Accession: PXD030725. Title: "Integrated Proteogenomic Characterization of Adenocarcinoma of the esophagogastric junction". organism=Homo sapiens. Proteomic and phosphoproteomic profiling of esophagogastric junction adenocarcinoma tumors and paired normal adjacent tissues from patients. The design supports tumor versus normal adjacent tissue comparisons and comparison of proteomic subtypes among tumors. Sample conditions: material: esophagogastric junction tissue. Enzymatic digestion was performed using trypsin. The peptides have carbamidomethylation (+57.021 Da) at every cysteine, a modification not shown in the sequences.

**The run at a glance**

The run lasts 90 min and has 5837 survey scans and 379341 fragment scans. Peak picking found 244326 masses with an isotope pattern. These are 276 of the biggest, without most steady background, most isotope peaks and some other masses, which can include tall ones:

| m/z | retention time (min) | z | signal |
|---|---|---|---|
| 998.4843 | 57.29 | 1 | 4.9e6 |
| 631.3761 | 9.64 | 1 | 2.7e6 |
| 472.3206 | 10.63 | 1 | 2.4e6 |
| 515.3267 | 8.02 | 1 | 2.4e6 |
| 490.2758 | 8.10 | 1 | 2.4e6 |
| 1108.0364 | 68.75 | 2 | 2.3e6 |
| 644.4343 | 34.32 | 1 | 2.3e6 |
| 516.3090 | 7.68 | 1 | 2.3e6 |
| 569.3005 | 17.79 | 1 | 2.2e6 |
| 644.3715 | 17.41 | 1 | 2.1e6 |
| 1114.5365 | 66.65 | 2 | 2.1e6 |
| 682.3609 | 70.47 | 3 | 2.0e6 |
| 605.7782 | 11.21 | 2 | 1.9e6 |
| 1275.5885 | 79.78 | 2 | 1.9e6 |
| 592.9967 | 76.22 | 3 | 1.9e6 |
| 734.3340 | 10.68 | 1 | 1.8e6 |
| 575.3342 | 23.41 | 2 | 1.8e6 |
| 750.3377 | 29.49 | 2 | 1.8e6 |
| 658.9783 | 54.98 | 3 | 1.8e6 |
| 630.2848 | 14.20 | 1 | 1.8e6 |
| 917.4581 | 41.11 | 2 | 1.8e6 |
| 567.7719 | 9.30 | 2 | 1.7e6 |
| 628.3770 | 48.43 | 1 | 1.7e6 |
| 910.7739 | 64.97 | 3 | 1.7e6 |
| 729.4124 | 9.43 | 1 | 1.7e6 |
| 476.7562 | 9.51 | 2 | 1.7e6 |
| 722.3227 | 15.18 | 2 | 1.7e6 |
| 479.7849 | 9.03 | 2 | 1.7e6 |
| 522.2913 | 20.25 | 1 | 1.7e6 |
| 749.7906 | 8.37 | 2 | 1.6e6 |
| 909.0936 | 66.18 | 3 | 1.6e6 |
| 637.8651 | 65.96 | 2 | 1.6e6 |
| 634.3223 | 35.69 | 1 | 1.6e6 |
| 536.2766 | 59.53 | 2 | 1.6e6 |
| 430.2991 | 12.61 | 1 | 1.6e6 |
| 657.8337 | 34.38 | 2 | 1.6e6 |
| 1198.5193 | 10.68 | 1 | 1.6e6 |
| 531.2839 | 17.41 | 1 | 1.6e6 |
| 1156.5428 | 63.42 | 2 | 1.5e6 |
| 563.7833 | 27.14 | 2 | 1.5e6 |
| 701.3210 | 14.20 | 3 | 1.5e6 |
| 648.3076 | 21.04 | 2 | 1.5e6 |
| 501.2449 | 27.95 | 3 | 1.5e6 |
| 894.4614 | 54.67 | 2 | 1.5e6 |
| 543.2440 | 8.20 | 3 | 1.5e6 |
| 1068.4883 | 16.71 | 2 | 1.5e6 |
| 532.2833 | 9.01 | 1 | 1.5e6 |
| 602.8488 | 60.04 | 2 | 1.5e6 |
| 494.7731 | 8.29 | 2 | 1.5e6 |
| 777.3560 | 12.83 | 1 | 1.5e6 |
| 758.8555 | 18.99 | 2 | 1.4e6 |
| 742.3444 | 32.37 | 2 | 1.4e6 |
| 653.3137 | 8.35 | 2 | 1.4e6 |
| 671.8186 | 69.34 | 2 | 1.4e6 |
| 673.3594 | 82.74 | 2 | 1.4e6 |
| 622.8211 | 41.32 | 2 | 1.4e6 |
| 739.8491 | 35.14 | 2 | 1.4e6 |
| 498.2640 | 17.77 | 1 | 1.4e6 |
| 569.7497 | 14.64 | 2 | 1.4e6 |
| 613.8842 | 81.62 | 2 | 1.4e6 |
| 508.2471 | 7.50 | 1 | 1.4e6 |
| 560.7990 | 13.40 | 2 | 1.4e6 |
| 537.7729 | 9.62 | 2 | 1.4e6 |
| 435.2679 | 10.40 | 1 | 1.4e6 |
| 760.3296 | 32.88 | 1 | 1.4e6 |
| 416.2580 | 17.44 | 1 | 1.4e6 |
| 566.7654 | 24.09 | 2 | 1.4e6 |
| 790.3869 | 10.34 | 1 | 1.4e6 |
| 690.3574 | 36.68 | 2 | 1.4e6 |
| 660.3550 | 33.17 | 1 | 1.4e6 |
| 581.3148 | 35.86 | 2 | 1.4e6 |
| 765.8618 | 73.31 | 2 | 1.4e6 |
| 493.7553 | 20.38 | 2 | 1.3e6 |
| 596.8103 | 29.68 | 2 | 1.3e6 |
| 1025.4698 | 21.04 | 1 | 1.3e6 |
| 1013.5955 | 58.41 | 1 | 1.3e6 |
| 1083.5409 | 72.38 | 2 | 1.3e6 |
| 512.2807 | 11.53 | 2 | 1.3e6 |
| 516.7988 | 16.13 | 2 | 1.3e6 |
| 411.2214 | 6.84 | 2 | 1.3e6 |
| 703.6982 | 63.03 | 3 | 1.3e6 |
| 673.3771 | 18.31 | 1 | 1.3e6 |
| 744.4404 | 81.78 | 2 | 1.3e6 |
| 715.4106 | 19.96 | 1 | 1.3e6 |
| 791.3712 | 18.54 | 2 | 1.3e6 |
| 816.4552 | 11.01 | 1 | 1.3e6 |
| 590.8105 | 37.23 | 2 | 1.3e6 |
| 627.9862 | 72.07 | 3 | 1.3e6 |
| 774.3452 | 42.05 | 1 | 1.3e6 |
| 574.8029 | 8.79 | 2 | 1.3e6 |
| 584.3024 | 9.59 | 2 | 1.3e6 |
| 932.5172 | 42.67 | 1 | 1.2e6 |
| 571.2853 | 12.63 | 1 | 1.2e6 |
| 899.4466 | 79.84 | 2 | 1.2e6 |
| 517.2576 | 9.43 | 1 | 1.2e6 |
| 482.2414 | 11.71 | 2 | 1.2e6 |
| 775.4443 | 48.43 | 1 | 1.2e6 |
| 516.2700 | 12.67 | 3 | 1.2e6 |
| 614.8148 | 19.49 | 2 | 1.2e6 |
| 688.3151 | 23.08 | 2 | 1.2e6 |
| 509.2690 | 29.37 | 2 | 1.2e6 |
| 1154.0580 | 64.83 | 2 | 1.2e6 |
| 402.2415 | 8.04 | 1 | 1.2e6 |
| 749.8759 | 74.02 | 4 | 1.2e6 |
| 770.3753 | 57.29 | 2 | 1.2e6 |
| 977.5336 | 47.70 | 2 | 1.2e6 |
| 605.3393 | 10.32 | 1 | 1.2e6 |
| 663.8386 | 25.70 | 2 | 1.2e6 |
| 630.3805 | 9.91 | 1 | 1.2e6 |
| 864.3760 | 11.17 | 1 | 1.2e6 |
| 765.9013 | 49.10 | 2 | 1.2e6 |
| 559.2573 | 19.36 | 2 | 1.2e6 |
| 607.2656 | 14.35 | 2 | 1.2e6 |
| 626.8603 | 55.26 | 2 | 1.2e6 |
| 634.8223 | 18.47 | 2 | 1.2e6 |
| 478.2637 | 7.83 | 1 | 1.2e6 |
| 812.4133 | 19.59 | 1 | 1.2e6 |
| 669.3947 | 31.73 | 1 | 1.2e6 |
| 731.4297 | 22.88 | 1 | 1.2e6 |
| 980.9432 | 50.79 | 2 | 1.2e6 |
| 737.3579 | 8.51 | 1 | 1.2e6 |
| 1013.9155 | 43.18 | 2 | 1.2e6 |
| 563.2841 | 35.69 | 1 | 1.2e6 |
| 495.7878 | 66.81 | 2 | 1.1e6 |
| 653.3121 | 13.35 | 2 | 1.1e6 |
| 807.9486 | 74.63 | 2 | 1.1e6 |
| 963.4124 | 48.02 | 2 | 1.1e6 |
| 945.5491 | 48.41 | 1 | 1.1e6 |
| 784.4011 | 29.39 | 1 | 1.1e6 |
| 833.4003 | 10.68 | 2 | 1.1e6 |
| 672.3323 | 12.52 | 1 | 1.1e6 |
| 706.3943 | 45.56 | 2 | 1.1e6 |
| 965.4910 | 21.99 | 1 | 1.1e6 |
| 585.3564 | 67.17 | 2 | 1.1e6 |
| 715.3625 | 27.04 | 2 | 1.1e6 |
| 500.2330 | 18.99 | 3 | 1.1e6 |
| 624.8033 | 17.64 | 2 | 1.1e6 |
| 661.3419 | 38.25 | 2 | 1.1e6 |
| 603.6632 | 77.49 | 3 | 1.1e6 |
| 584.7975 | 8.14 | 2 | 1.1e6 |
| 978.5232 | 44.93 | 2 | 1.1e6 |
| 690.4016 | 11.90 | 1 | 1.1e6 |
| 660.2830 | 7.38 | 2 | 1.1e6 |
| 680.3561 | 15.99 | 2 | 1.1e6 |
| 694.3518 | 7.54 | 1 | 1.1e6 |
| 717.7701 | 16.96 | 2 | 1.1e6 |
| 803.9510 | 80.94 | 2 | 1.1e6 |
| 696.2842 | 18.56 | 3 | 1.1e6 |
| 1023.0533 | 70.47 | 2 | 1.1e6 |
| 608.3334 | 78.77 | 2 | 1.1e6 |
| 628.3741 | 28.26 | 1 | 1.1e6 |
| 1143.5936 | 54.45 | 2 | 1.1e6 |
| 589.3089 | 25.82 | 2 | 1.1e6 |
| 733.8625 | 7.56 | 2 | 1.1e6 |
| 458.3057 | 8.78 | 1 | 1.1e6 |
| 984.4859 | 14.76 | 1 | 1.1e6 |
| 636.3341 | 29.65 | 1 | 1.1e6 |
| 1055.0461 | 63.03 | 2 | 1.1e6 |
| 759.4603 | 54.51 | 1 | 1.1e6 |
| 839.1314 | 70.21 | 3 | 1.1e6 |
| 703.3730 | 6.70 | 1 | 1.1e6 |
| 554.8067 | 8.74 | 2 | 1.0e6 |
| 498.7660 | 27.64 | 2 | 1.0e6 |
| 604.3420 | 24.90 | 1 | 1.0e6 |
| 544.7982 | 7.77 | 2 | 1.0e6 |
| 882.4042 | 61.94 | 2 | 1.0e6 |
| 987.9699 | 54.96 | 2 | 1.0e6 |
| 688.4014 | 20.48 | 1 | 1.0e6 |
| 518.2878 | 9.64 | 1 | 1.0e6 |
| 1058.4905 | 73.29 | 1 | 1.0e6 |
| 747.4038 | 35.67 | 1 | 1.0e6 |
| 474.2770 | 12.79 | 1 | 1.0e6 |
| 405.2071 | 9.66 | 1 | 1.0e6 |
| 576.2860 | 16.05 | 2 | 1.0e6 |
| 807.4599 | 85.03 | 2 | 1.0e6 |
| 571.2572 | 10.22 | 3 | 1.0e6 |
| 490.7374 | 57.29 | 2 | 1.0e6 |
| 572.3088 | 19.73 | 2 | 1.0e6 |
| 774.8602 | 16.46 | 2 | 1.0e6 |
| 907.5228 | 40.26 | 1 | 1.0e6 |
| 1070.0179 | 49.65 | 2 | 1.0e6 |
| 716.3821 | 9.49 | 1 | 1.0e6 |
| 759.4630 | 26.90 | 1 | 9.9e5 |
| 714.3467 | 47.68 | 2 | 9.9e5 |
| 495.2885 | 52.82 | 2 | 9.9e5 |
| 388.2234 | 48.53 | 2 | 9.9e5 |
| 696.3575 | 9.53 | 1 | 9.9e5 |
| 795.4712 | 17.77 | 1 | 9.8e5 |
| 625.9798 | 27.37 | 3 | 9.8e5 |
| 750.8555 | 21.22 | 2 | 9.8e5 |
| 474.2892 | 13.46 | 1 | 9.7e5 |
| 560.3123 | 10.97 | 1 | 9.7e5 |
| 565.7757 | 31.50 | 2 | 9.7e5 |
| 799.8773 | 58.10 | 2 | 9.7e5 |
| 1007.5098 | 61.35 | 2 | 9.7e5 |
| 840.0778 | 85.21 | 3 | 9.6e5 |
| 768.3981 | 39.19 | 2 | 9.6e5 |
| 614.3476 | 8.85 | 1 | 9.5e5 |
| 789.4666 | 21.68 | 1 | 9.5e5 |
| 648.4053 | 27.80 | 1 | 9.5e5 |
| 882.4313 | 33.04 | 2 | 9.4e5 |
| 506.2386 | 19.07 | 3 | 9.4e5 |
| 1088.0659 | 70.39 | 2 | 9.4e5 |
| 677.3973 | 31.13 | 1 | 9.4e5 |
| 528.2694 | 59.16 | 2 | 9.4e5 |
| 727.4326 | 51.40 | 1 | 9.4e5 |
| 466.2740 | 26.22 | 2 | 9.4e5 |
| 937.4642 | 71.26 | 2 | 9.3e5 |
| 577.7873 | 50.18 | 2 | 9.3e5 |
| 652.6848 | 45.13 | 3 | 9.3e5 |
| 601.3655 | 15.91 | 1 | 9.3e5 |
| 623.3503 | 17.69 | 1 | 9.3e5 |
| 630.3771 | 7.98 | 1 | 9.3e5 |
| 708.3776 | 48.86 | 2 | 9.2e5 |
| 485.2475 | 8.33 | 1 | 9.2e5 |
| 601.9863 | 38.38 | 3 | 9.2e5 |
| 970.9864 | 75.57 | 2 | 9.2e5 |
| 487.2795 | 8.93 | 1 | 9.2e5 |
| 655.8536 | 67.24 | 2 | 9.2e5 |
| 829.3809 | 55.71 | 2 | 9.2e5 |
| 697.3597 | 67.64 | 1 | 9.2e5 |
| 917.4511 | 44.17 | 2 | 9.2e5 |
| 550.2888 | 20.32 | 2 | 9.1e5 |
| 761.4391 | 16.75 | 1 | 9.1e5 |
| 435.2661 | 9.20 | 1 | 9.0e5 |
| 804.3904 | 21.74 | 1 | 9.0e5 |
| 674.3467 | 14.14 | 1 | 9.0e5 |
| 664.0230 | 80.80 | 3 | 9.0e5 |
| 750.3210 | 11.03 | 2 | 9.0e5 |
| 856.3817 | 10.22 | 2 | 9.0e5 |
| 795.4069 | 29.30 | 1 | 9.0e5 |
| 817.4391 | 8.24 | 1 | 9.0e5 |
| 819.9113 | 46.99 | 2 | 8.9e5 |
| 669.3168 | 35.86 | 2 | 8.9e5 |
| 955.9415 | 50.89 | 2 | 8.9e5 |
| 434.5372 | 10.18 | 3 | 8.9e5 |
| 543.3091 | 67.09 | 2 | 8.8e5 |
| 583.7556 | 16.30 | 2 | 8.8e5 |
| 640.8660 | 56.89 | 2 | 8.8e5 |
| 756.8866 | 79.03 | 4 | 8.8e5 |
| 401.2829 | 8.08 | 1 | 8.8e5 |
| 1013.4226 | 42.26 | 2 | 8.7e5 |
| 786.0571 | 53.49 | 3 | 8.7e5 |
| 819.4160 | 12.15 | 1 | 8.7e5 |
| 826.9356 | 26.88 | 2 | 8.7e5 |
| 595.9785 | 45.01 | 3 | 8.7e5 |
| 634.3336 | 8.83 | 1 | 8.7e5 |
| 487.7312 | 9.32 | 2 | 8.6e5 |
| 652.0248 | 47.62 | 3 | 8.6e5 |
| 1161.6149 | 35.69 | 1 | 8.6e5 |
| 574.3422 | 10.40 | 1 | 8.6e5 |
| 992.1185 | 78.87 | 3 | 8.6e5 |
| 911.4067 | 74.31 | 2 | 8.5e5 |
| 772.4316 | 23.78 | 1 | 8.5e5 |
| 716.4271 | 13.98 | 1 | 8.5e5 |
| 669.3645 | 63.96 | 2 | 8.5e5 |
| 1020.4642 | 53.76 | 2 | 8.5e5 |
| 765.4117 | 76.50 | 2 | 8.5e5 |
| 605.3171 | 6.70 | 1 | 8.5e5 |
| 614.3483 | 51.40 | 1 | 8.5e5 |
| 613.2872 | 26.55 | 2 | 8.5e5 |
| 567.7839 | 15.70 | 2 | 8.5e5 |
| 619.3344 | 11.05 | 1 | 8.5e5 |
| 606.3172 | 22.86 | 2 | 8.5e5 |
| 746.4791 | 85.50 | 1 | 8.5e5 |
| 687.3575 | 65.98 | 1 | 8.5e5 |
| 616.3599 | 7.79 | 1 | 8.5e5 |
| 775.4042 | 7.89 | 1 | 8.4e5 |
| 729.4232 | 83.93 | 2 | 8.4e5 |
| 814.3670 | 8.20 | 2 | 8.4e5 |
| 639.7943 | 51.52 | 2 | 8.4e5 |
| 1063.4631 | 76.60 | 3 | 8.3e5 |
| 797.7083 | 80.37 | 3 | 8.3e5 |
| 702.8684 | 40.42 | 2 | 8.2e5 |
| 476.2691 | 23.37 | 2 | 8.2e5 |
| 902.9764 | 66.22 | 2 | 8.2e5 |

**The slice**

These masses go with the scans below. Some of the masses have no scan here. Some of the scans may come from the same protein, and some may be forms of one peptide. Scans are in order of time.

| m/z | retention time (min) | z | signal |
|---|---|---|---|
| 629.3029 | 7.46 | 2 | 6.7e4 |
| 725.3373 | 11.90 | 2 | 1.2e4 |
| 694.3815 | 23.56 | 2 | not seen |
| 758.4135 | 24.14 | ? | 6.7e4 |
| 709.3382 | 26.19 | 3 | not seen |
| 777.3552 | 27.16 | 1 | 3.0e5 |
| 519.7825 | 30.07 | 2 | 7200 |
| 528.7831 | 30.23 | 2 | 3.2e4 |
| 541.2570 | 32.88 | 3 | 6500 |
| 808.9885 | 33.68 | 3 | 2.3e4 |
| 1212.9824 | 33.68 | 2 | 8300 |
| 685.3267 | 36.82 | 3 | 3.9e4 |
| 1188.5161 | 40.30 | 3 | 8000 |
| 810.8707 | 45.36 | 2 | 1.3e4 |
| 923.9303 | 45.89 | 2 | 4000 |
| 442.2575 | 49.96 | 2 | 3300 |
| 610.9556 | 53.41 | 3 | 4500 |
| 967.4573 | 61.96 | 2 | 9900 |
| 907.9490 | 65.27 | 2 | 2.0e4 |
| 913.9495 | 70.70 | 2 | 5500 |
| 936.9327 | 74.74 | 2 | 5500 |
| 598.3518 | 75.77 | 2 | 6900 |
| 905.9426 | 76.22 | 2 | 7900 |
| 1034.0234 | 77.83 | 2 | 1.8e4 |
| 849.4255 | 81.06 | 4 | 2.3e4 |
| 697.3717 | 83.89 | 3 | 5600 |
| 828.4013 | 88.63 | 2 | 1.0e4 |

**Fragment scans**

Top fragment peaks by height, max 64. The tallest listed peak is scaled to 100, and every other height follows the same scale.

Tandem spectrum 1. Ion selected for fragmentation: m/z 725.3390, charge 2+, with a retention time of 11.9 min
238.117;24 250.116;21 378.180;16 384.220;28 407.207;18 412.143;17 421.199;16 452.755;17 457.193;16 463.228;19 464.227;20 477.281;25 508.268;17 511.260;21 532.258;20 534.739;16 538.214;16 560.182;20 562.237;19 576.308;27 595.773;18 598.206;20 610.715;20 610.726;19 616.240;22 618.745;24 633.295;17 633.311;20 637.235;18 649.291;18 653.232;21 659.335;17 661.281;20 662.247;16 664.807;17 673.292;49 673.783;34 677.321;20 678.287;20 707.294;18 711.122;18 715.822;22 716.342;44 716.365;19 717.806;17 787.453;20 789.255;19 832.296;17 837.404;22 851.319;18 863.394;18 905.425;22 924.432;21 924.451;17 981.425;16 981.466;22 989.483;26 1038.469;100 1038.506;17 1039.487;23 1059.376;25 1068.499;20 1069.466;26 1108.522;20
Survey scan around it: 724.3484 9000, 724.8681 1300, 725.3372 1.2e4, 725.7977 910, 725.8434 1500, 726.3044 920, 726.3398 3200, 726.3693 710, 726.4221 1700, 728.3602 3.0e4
Potential peptides:
1. PSAGVGGSSSSLGSGSR: strong
Assignments: 1038.469 is y12+; 716.342 is precursor-H2O++; 576.308 is y6+; 238.117 is b3-H2O+; 981.466 is y11+; 837.404 is y9+; 924.432 is y10+; 633.311 is y15++; 463.228 is y5+

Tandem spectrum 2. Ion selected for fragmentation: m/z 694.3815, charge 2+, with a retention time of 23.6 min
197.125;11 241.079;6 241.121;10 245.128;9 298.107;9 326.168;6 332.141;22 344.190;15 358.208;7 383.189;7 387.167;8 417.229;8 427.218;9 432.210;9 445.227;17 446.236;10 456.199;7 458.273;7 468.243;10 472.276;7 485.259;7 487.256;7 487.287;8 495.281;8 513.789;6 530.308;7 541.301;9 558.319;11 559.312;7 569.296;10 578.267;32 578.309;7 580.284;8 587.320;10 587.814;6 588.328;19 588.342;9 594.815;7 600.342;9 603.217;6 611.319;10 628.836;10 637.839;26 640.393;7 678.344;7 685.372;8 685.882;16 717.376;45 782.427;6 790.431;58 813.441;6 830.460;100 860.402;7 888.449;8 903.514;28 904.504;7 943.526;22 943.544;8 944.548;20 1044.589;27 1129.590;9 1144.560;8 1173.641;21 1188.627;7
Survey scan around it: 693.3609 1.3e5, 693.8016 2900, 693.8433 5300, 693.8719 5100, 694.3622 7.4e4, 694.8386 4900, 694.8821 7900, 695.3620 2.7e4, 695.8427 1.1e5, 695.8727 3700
Potential peptides:
1. ITETIIETDKPK: very strong
Assignments: 830.460 is y7+; 717.376 is y6+; 1044.589 is y9+; 637.839 is y11++; 1173.641 is y10+; 445.227 is b4+; 685.882 is precursor-NH3++; 197.125 is b2-H2O+; 558.319 is b5+; 587.320 is y10++; 628.836 is y11-H2O++; 427.218 is b4-H2O+; 588.342 is y5+; 943.544 is y8+; 487.287 is y4+; 685.372 is precursor-H2O++; 578.309 is y10-H2O++; 472.276 is y8++; 782.427 is b7-H2O+; 813.441 is y7-NH3+; 513.789 is y9-H2O++; 326.168 is b3-H2O+

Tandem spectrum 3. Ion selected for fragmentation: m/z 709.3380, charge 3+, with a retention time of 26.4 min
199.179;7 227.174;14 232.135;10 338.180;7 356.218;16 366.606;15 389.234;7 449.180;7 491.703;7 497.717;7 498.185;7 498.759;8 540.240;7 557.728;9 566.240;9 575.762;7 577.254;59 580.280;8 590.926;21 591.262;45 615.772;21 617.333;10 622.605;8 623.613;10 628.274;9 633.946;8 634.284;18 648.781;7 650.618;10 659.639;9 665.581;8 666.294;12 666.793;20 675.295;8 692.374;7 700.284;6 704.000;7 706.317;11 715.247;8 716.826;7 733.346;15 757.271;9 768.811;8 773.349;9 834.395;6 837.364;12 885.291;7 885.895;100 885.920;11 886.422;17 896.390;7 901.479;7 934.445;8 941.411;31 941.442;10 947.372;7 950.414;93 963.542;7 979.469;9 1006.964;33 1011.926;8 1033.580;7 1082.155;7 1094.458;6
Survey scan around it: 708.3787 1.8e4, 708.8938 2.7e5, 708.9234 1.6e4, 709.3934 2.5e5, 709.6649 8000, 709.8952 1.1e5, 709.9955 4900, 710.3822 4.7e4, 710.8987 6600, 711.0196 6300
Potential peptides:
1. IIEPNEVTHSGDTGVETDGR: strong
Assignments: 885.895 is y17++; 950.414 is y18++; 577.254 is y5+; 1006.964 is y19++; 941.411 is y18-H2O++; 615.772 is y12++; 634.284 is y18+++ 13C; 356.218 is b3+; 733.346 is y7+; 227.174 is b2+; 666.294 is y13++; 837.364 is y16++; 633.946 is y18+++; 580.280 is b11-H2O++; 338.180 is int. VTH; 199.179 is a2+; 716.826 is b14-H2O++; 834.395 is y8+

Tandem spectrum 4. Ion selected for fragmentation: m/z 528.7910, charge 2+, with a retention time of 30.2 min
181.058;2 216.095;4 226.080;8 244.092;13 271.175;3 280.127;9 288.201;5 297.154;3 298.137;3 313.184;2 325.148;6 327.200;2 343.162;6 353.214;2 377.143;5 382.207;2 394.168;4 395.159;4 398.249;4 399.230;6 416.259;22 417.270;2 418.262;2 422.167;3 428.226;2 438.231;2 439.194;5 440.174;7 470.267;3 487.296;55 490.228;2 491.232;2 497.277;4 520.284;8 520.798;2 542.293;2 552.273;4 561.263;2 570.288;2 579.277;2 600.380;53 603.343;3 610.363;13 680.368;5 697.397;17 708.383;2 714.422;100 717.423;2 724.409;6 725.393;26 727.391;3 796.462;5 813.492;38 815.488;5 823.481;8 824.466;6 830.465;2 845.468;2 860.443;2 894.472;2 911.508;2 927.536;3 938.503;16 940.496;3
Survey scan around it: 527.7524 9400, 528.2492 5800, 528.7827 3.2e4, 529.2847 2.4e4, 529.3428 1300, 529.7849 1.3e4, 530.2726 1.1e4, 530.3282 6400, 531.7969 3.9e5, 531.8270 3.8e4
Potential peptides:
1. ENVNLAQIR: very strong
Assignments: 714.422 is y6+; 487.296 is y4+; 600.380 is y5+; 813.492 is y7+; 416.259 is y3+; 697.397 is y6-NH3+; 244.092 is b2+; 226.080 is b2-H2O+; 520.284 is precursor-NH3++; 440.174 is b4-NH3+; 399.230 is y3-NH3+; 325.148 is b3-H2O+; 343.162 is b3+; 796.462 is y7-NH3+; 288.201 is y2+; 439.194 is b4-H2O+; 216.095 is a2+; 552.273 is b5-H2O+; 398.249 is y3-H2O+; 470.267 is y4-NH3+; 927.536 is y8+; 271.175 is y2-NH3+; 570.288 is b5+; 313.184 is int. LAQ; 542.293 is a5+; 327.200 is int. VNL

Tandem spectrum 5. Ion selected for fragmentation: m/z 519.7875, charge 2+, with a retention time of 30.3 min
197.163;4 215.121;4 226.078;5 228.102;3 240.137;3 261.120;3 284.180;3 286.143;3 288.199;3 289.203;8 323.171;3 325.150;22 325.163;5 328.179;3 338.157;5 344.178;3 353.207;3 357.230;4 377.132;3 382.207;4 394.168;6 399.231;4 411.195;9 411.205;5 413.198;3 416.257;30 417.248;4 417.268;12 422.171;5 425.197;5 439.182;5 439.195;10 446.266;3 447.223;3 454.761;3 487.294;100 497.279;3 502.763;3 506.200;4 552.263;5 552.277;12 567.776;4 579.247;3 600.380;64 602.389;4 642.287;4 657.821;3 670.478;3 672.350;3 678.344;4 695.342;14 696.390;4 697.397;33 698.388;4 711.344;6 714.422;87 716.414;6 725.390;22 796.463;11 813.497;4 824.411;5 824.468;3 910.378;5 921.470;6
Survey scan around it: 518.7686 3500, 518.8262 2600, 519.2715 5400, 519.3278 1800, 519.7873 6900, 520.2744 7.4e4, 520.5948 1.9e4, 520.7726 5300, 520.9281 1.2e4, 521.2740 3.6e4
Relative to scan 4, this peptide measures about 18.01 Da lighter. Recurring here: that scan's y2+, y3+, y4+, y5+, y6+ and y7+. Shifted by that mass: scan 4's b2+ to 226.078, b3+ to 325.150, b5+ to 552.277.
Potential peptides:
1. [Glu->pyro-Glu]-ENVNLAQIR: moderate
Assignments: 487.294 is y4+; 714.422 is y6+; 600.380 is y5+; 697.397 is y6-NH3+; 416.257 is y3+; 325.150 is b3+; 552.277 is b5+; 796.463 is y7-NH3+; 439.195 is b4+; 411.195 is a4+; 422.171 is b4-NH3+; 226.078 is b2+; 813.497 is y7+; 399.231 is y3-NH3+; 288.199 is y2+

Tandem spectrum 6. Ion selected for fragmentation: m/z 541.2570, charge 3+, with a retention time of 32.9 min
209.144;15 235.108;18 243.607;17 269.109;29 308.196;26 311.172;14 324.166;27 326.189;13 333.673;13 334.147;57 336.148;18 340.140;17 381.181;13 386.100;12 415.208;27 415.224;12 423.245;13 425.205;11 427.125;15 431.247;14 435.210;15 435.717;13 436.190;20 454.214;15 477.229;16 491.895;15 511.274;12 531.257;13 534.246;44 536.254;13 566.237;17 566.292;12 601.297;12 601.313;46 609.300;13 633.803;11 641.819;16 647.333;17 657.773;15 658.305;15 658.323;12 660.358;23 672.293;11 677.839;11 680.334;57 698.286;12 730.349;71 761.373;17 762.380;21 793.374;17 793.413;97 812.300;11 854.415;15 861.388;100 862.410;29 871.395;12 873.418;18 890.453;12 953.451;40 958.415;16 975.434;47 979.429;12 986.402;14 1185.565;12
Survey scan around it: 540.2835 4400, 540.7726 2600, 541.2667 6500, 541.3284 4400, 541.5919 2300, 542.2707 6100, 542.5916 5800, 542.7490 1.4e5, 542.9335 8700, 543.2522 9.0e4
Potential peptides:
1. MHAPPINMESVHMK: very strong
Assignments: 861.388 is y7+; 730.349 is y6+; 975.434 is y8+; 601.313 is y5+; 534.246 is b5+; 269.109 is b2+; 324.166 is b6++; 415.208 is y3+; 308.196 is int. PPI; 647.333 is b6+; 340.140 is b3+; 761.373 is b7+; 958.415 is y8-NH3+; 641.819 is y11++; 536.254 is y9-NH3++; 1185.565 is y10+

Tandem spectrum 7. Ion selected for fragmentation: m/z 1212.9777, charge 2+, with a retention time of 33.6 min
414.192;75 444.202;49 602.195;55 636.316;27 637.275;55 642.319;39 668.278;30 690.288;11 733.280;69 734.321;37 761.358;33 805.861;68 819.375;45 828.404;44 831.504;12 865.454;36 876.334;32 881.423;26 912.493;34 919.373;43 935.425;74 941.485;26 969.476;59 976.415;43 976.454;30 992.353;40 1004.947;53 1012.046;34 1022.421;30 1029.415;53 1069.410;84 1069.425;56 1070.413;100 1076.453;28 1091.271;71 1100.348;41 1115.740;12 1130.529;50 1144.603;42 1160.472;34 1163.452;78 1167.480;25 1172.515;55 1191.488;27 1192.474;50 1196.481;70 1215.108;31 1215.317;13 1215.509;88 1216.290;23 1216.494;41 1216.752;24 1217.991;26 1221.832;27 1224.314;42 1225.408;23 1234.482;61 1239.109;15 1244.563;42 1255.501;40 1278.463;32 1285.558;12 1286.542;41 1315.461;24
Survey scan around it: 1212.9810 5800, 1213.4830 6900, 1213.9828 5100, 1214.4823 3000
Potential peptides:
1. GTELDCGIETDSGVDDDMACHK: strong
Assignments: 733.280 is b7+; 1234.482 is y11+; 1069.425 is y19++; 444.202 is y3+; 876.334 is y7+; 1076.453 is b10+; 1191.488 is b11+

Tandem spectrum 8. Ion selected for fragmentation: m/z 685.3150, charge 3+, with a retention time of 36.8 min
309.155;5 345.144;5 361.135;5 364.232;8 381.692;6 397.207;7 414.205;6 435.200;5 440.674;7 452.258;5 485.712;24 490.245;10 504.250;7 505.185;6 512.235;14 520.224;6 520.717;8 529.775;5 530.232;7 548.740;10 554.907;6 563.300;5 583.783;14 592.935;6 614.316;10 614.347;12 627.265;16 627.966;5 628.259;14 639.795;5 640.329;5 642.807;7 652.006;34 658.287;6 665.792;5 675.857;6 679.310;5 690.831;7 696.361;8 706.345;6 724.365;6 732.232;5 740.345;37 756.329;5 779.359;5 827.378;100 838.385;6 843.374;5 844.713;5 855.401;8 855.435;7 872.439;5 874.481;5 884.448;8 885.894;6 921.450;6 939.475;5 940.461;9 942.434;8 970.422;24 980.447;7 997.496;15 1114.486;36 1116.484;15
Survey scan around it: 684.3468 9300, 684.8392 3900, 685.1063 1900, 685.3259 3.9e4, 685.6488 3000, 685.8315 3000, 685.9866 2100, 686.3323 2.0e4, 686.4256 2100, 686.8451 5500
Potential peptides:
1. IIHGSESMDSGISLDN[Deamidated]SYK: very strong
Assignments: 827.378 is y7+; 740.345 is y6+; 1114.486 is b11+; 970.422 is b9+; 485.712 is b9++; 627.265 is y5+; 997.496 is y9+; 512.235 is y4+; 548.740 is b11-H2O++; 490.245 is y9-H2O++; 940.461 is y8+; 855.401 is b8+; 942.434 is a9+; 364.232 is b3+; 980.447 is y9-NH3+; 397.207 is y3+; 706.345 is b7-H2O+; 724.365 is b7+; 520.224 is b10-H2O++; 361.135 is int. GSES; 665.792 is y12++; 679.310 is precursor-H2O+++

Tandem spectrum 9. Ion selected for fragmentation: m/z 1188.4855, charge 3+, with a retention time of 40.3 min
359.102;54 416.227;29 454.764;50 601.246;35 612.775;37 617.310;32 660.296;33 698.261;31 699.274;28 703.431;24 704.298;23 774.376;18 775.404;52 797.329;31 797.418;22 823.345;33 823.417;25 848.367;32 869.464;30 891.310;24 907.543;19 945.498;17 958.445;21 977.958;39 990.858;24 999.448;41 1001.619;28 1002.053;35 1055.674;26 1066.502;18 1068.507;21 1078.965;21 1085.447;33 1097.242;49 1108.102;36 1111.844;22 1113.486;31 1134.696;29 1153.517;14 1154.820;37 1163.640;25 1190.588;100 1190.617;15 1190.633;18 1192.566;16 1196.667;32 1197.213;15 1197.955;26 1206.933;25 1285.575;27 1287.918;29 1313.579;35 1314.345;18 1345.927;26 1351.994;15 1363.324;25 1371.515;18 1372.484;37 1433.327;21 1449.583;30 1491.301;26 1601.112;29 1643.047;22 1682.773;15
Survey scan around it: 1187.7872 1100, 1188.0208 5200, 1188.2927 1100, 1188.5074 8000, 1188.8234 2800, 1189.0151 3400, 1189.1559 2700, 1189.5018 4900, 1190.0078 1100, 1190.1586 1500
Potential peptides:
1. LTCNKPCCDSGDAIYYCATCSEDPGSTYAVK: weak
Assignments: 1313.579 is y12+; 823.345 is y15++; 617.310 is b5+; 1066.502 is y10+; 1371.515 is b23++; 1153.517 is y11+

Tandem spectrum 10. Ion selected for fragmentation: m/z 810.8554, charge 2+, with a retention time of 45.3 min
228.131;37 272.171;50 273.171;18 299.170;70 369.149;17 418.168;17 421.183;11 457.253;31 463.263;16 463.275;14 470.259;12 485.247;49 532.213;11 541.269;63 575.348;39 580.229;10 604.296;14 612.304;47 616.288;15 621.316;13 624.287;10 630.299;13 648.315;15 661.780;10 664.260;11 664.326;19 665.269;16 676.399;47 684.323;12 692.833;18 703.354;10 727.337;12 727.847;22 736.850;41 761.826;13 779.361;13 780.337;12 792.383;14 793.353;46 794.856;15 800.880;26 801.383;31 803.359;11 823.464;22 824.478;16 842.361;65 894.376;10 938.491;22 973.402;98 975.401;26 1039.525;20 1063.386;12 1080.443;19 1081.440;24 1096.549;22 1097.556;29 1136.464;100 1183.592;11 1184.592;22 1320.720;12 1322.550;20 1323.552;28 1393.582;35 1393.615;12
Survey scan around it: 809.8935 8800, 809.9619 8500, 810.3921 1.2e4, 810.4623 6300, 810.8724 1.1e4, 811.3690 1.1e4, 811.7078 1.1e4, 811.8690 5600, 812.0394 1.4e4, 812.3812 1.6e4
Potential peptides:
1. VQAWYMDDAPGDPR: very strong
Assignments: 1136.464 is y10+; 973.402 is y9+; 299.170 is b3+; 842.361 is y8+; 541.269 is y5+; 272.171 is y2+; 485.247 is b4+; 612.304 is y6+; 228.131 is b2+; 1393.582 is y12+; 457.253 is a4+; 1323.552 is y11+ 13C; 1081.440 is b9+ 13C; 1322.550 is y11+; 1080.443 is b9+; 648.315 is b5+; 779.361 is b6+; 630.299 is b5-H2O+; 727.337 is y7+; 421.183 is int. AWY; 894.376 is b7+; 661.780 is y11++

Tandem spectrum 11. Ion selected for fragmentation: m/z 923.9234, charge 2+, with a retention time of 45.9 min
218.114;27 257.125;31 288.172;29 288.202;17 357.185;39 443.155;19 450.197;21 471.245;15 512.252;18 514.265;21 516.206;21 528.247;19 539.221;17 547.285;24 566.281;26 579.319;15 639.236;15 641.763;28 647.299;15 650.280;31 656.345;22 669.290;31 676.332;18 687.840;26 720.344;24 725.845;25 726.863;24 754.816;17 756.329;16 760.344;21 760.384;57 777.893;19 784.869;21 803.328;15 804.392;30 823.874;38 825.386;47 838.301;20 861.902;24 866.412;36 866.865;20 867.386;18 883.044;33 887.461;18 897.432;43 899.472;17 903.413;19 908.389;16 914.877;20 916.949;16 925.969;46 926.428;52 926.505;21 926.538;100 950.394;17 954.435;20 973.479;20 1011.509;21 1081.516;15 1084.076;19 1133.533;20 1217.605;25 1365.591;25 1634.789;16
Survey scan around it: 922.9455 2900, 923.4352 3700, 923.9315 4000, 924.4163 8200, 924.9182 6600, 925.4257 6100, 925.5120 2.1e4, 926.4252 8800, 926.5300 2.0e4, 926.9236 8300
Potential peptides:
1. MFYEEHLHLDDEIR: strong
Assignments: 760.384 is y6+; 897.432 is y7+; 784.869 is y12++; 514.265 is y4-H2O+; 950.394 is b7+; 288.202 is y2+; 647.299 is y5+

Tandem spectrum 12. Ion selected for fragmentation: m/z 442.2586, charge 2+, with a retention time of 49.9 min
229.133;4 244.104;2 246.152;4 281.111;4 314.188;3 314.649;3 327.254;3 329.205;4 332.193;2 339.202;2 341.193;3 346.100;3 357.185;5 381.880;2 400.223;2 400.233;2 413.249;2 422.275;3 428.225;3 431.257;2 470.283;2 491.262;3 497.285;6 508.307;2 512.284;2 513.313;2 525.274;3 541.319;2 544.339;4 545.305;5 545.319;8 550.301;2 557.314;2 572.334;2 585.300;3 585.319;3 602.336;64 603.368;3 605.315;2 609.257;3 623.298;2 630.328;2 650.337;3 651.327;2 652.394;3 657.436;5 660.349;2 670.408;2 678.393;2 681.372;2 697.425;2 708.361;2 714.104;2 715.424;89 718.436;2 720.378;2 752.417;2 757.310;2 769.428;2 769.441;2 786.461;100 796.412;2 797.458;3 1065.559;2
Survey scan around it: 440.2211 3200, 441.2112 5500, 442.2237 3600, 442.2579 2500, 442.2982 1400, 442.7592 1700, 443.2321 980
Potential peptides:
1. PALGWLAR: very strong
Assignments: 786.461 is y7+; 715.424 is y6+; 602.336 is y5+; 545.319 is y4+; 585.319 is y5-NH3+; 769.441 is y7-NH3+; 339.202 is b4+

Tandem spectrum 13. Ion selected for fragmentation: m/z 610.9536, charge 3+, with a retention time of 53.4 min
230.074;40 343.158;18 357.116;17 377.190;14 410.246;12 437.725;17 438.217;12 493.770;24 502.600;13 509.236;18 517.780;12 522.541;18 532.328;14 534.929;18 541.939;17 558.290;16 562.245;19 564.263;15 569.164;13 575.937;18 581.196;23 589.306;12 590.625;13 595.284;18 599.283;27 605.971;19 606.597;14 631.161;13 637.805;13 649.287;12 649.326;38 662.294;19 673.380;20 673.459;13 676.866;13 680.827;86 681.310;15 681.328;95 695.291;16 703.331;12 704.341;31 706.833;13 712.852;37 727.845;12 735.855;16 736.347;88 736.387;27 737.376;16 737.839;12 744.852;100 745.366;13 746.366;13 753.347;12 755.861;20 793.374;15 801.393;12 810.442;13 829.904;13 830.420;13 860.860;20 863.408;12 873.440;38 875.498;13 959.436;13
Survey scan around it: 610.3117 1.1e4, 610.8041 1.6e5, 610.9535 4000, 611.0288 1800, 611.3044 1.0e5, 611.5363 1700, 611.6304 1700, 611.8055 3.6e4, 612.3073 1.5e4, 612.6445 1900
Potential peptides:
1. DGGLQNMELHGM[Oxidation]IMLR: strong
Assignments: 744.852 is y12++; 681.328 is y11++ 13C; 736.347 is y12-NH3++; 680.827 is y11++; 230.074 is b3+; 873.440 is y7+; 712.852 is y12-CH4SO++; 736.387 is y6+; 493.770 is y8++; 343.158 is b4+; 735.855 is y12-H2O++; 558.290 is y9++; 532.328 is y4+; 829.904 is y14++; 801.393 is y13++

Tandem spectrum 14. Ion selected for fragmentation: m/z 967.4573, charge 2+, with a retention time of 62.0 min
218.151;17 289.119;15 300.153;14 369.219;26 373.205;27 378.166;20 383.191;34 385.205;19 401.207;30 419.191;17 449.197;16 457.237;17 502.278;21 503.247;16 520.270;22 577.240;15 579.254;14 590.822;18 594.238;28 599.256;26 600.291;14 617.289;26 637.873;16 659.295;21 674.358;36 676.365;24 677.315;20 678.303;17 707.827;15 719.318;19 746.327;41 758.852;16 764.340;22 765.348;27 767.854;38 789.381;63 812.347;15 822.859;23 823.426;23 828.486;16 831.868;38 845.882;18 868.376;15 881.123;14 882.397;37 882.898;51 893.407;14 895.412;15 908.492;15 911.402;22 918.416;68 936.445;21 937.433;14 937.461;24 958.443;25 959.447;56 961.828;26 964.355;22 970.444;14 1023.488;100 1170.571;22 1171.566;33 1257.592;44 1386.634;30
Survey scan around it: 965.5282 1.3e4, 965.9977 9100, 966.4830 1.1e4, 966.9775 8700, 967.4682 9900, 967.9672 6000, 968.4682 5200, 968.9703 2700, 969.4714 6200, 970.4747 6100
Potential peptides:
1. VATEFESFSFDATFHAK: very strong
Assignments: 1023.488 is y9+; 789.381 is y7+; 882.898 is y15++ 13C; 1257.592 is y11+; 746.327 is b7-H2O+; 831.868 is y14++; 882.397 is y15++; 674.358 is y6+; 383.191 is b4-H2O+; 1386.634 is y12+; 401.207 is b4+; 373.205 is a4+; 958.443 is precursor-H2O++; 822.859 is y14-H2O++; 764.340 is b7+; 1170.571 is y10+; 911.402 is b8+; 936.445 is y8+; 659.295 is b6-H2O+; 502.278 is y4+; 378.166 is int. TEF; 677.315 is b6+; 218.151 is y2+; 758.852 is y13-NH3++; 503.247 is y9-H2O++; 893.407 is b8-H2O+

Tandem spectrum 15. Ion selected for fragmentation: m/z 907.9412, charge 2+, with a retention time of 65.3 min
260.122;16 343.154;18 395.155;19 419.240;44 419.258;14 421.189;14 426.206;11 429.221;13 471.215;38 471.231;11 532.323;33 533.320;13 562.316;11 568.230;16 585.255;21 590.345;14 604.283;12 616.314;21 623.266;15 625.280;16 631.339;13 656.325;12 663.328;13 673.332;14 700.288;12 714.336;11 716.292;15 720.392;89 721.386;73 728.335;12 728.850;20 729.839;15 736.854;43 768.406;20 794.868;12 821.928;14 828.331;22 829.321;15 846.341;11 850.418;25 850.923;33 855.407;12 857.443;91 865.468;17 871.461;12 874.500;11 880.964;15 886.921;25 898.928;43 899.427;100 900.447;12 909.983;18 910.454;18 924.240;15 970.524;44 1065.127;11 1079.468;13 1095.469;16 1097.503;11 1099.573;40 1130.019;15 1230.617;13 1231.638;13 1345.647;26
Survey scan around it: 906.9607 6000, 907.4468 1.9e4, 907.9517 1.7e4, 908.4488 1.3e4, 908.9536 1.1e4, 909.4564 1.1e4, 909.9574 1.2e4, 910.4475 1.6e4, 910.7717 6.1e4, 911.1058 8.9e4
Compared with scan 13, the neutral mass is about 15.97 Da lighter. Recurring here: that scan's b4+ and y4+. Shifted by that mass, divided by the ion's charge: scan 13's y12++ to 736.854, y14++ to 821.928.
Potential peptides:
1. DGGLQNMELHGMIMLR: very strong
Assignments: 899.427 is precursor-NH3++; 857.443 is y7+; 720.392 is y6+; 970.524 is y8+; 419.240 is y3+; 898.928 is precursor-H2O++; 736.854 is y12++; 1099.573 is y9+; 471.215 is b5+; 532.323 is y4+; 850.923 is y15++ 13C; 850.418 is y15++; 828.331 is b8-NH3+; 585.255 is b6+; 343.154 is b4+; 1095.469 is b10+; 568.230 is b6-NH3+; 716.292 is b7+; 821.928 is y14++; 1230.617 is y10+; 728.335 is y12-NH3++

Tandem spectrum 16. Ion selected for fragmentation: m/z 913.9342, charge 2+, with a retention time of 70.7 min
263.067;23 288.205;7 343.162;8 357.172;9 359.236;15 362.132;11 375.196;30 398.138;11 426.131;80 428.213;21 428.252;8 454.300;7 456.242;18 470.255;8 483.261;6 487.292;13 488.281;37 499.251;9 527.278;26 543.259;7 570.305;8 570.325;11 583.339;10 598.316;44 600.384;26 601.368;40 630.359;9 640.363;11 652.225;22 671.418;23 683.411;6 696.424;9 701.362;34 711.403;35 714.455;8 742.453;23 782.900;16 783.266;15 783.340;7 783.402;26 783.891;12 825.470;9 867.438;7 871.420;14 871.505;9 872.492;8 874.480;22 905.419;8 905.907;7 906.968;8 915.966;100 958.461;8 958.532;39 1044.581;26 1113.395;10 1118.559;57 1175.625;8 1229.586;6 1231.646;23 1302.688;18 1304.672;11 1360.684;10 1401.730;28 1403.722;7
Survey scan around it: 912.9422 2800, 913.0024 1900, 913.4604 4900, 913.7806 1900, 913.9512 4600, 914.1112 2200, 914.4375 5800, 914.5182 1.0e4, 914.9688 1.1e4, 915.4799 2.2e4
Potential peptides:
1. M[Oxidation]DYPEMGLCIIINNK: very strong
Assignments: 426.131 is b3+; 601.368 is y5+; 488.281 is y4+; 701.362 is y12++; 375.196 is y3+; 1401.730 is y12+; 1044.581 is y9+; 783.402 is y13++ 13C; 263.067 is b2+; 652.225 is b5+; 874.480 is y7+; 782.900 is y13++; 783.266 is b6+; 398.138 is a3+; 362.132 is b3-CH4SO+; 1304.672 is y11+; 1113.395 is b9+; 1175.625 is y10+; 714.455 is y6+; 905.419 is precursor-NH3++; 454.300 is int. IIIN

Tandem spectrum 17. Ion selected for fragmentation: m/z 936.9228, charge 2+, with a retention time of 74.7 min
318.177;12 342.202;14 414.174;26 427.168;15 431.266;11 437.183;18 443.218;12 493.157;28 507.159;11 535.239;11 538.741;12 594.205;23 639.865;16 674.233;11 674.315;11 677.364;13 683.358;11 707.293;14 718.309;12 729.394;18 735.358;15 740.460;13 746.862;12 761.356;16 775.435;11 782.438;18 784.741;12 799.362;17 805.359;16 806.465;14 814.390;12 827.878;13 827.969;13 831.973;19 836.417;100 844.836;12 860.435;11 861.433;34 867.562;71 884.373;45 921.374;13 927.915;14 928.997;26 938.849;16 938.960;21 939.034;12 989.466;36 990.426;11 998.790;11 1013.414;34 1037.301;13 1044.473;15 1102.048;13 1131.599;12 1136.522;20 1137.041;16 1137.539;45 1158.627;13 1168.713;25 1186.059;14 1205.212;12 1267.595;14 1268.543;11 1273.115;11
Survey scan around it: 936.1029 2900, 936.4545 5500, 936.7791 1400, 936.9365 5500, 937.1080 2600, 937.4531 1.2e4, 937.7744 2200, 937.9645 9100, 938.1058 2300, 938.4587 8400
Potential peptides:
1. VMERRGMETCAM[Oxidation]ETR: weak
Assignments: 884.373 is y7+; 989.466 is b8+; 1013.414 is y8+; 729.394 is b6+; 927.915 is precursor-H2O++; 860.435 is b7+

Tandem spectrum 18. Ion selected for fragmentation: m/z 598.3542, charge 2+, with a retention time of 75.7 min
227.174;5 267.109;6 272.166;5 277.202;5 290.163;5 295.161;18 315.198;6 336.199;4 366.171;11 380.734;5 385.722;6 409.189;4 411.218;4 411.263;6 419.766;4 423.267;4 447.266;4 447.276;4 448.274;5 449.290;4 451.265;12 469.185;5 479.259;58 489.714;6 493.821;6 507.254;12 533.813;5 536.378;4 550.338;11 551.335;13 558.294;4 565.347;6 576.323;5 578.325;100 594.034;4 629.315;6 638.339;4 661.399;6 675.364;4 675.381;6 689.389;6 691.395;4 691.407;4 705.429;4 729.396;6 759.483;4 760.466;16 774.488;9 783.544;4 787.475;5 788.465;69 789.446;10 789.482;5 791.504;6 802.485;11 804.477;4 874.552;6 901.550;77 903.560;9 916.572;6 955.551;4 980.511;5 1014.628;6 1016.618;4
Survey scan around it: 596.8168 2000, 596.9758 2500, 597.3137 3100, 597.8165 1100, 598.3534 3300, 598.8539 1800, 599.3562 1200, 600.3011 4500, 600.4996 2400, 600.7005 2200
Potential peptides:
1. VLEHVPLLLY: very strong
Assignments: 578.325 is b5+; 901.550 is b8+; 788.465 is b7+; 479.259 is b4+; 295.161 is y2+; 760.466 is a7+; 451.265 is a4+; 675.381 is b6+; 1014.628 is b9+; 267.109 is int. EH; 227.174 is int. LL; 447.266 is int. HVPL

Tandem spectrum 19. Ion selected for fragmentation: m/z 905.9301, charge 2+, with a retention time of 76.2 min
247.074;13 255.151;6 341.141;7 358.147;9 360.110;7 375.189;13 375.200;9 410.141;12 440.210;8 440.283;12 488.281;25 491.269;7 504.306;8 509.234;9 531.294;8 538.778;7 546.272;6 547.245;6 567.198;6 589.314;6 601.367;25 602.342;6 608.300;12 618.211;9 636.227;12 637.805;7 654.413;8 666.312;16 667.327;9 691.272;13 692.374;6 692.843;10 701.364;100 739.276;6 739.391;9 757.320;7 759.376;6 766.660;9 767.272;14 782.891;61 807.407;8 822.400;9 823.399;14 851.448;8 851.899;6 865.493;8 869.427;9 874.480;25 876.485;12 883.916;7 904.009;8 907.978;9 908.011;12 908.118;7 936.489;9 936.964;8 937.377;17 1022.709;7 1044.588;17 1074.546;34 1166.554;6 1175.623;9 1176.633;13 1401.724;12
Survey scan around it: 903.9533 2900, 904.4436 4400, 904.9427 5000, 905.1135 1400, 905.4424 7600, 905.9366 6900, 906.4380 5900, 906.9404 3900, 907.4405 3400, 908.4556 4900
Against scan 16, this peptide measures about 16.01 Da lighter. Shared peaks include that scan's y4+, y5+, y7+, y9+, y10+, y12+, y12++ and y13++. Shifted by that mass: that scan's b5+ to 636.227, b6+ to 767.272.
Potential peptides:
1. MDYPEMGLCIIINNK: very strong
Assignments: 701.364 is y12++; 782.891 is y13++; 601.367 is y5+; 874.480 is y7+; 488.281 is y4+; 1044.588 is y9+; 937.377 is b8+; 767.272 is b6+; 247.074 is b2+; 1176.633 is y10+ 13C; 636.227 is b5+; 1401.724 is y12+; 410.141 is b3+; 692.843 is y12-NH3++; 375.200 is y3+; 1175.623 is y10+; 739.276 is a6+

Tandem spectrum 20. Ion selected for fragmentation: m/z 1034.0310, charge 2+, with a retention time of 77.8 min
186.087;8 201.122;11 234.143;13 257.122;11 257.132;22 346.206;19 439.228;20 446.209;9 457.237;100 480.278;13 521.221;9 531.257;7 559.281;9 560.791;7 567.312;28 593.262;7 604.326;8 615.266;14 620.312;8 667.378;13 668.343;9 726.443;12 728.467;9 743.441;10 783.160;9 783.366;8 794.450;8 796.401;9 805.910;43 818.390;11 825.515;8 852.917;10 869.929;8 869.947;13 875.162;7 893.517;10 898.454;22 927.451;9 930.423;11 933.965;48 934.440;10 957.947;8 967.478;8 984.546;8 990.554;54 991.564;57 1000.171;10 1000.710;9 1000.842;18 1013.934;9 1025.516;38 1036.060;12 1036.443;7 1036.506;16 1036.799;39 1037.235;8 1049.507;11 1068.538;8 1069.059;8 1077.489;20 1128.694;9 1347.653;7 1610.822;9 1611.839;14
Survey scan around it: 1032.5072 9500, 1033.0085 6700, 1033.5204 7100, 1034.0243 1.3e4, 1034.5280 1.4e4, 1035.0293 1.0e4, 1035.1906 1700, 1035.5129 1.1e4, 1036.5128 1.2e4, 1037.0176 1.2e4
Potential peptides:
1. SIAGQPNDFFPVQVSFVSK: very strong
Assignments: 457.237 is b5+; 991.564 is y9+ 13C; 990.554 is y9+; 933.965 is y17++; 805.910 is y14++; 1025.516 is precursor-NH3++; 567.312 is y5+; 898.454 is y16++; 439.228 is b5-H2O+; 1077.489 is b10+; 1611.839 is y14+ 13C; 869.947 is y15++; 234.143 is y2+; 480.278 is y4+; 201.122 is b2+; 930.423 is b9+; 257.122 is int. AGQ; 893.517 is y8+; 668.343 is b7+; 1610.822 is y14+; 783.366 is b8+; 186.087 is int. GQ; 794.450 is y7+

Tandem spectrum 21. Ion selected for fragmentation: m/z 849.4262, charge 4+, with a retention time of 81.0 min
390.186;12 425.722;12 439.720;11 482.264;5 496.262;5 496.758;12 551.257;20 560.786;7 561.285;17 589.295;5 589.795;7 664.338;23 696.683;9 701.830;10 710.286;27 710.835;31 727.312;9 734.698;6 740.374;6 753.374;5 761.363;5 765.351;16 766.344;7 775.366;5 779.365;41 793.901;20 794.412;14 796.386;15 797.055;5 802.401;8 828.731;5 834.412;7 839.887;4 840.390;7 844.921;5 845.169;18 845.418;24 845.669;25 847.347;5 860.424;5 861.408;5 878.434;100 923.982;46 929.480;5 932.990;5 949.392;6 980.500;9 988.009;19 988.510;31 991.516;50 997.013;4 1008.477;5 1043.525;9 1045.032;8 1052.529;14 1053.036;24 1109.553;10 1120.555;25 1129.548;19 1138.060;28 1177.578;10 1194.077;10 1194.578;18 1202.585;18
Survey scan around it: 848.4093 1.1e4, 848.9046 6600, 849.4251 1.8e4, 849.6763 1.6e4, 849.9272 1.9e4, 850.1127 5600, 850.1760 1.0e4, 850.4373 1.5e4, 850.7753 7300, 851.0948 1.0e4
Potential peptides: unidentified

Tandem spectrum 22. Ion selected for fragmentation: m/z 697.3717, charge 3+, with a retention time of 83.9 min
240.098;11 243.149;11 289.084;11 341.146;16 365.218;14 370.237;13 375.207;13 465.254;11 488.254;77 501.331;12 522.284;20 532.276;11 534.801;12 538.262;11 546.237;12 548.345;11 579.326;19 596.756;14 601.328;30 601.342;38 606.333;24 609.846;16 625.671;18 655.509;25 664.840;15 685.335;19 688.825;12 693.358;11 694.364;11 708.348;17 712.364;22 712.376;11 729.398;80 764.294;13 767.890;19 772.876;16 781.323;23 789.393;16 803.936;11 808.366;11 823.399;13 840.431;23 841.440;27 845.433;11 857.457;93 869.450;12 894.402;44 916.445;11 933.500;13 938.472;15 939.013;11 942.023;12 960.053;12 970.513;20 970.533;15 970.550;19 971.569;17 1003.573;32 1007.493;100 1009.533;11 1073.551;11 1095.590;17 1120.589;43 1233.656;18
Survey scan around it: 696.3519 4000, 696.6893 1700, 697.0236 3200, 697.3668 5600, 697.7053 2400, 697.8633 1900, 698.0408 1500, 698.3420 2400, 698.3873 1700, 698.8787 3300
Potential peptides:
1. [Acetyl]-MDLANHGLILLQQLNAQR: very strong
Assignments: 1007.493 is b9+; 857.457 is y7+; 729.398 is y6+; 488.254 is y4+; 894.402 is b8+; 1120.589 is b10+; 601.342 is y5+; 781.323 is b7+; 840.431 is y7-NH3+; 970.550 is y8+; 1233.656 is b11+; 764.294 is b7-NH3+; 289.084 is b2+; 712.376 is y6-NH3+

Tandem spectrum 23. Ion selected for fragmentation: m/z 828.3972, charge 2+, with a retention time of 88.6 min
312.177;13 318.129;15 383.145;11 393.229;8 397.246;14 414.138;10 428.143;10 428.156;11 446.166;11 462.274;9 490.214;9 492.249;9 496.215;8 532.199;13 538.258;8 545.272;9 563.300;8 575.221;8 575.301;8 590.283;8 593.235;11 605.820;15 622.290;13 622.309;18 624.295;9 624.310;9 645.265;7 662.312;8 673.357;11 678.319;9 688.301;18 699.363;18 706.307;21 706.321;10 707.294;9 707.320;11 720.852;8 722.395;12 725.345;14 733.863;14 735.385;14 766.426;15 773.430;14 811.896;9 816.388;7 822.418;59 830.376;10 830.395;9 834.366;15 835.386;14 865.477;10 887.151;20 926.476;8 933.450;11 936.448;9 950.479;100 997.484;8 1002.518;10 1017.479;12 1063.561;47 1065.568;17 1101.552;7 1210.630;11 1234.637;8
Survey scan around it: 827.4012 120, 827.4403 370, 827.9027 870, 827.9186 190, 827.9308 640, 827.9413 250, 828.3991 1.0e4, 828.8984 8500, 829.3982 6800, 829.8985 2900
Potential peptides:
1. DGSWFIQSLCAMLK: very strong
Assignments: 950.479 is y8+; 822.418 is y7+; 1063.561 is y9+; 622.309 is y5+; 688.301 is b6-H2O+; 605.820 is y10++; 733.863 is y12-NH3++; 735.385 is y6+; 1210.630 is y10+; 446.166 is b4+; 933.450 is y8-NH3+; 593.235 is b5+; 428.156 is b4-H2O+; 706.321 is b6+; 462.274 is y4+; 678.319 is a6+; 575.221 is b5-H2O+; 575.301 is int. WFIQ

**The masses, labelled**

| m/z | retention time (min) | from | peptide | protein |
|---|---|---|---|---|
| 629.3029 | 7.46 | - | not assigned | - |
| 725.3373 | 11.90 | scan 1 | PSAGVGGSSSSLGSGSR | COP1 |
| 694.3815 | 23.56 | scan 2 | ITETIIETDKPK | ARCN1 |
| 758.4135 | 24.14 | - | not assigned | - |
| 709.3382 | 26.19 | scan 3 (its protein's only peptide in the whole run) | IIEPNEVTHSGDTGVETDGR | XPNPEP1 (rests on one peptide) |
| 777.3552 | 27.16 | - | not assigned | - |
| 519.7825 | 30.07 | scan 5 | [Glu->pyro-Glu]-ENVNLAQIR (uncertain) | ARCN1, if the peptide is right |
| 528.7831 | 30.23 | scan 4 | ENVNLAQIR | ARCN1 |
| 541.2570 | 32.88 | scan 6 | MHAPPINMESVHMK | ARCN1 |
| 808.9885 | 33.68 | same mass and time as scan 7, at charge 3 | GTELDCGIETDSGVDDDMACHK | CASP3 |
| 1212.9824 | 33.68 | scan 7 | GTELDCGIETDSGVDDDMACHK | CASP3 |
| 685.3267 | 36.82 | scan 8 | IIHGSESMDSGISLDN[Deamidated]SYK | CASP3 |
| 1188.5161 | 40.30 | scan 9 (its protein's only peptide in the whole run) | LTCNKPCCDSGDAIYYCATCSEDPGSTYAVK (uncertain) | PRAG1, if the peptide is right (rests on one peptide) |
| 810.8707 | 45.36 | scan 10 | VQAWYMDDAPGDPR | ADI1 |
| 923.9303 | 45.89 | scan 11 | MFYEEHLHLDDEIR | ADI1 |
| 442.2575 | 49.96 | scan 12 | PALGWLAR | ZFPL1 |
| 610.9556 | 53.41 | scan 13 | DGGLQNMELHGM[Oxidation]IMLR | ARCN1 |
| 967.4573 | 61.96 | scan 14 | VATEFESFSFDATFHAK | CASP3 |
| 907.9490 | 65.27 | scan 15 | DGGLQNMELHGMIMLR | ARCN1 |
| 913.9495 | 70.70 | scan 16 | M[Oxidation]DYPEMGLCIIINNK | CASP3 |
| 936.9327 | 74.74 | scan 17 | VMERRGMETCAM[Oxidation]ETR (only a guess) | CSTF2T, if the peptide is right |
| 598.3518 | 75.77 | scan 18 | VLEHVPLLLY | SMIM11 |
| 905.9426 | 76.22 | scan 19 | MDYPEMGLCIIINNK | CASP3 |
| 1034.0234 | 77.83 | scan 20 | SIAGQPNDFFPVQVSFVSK | ARCN1 |
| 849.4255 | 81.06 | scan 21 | not assigned | - |
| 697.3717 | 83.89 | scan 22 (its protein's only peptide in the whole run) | [Acetyl]-MDLANHGLILLQQLNAQR | ZBTB2 (rests on one peptide) |
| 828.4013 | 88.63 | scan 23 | DGSWFIQSLCAMLK | CASP3 |

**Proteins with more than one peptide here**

- Scans 2, 4, 6, 13, 15 and 20: 5 peptides of Coatomer subunit delta (ARCN1, P48444). These scans cover residues 123-131, 200-211, 264-277, 289-304 and 457-475 of its 511 residues. Scan 5 may belong here too.
- Scans 7, 8, 14, 16, 19 and 23: 5 peptides of Caspase-3 (CASP3, P42574). These scans cover residues 20-53, 165-186, 211-224 and 243-259 of its 277 residues.
- Scans 10 and 11: 2 peptides of Acireductone dioxygenase (ADI1, Q9BV57). These scans cover residues 2-15 and 83-96 of its 179 residues.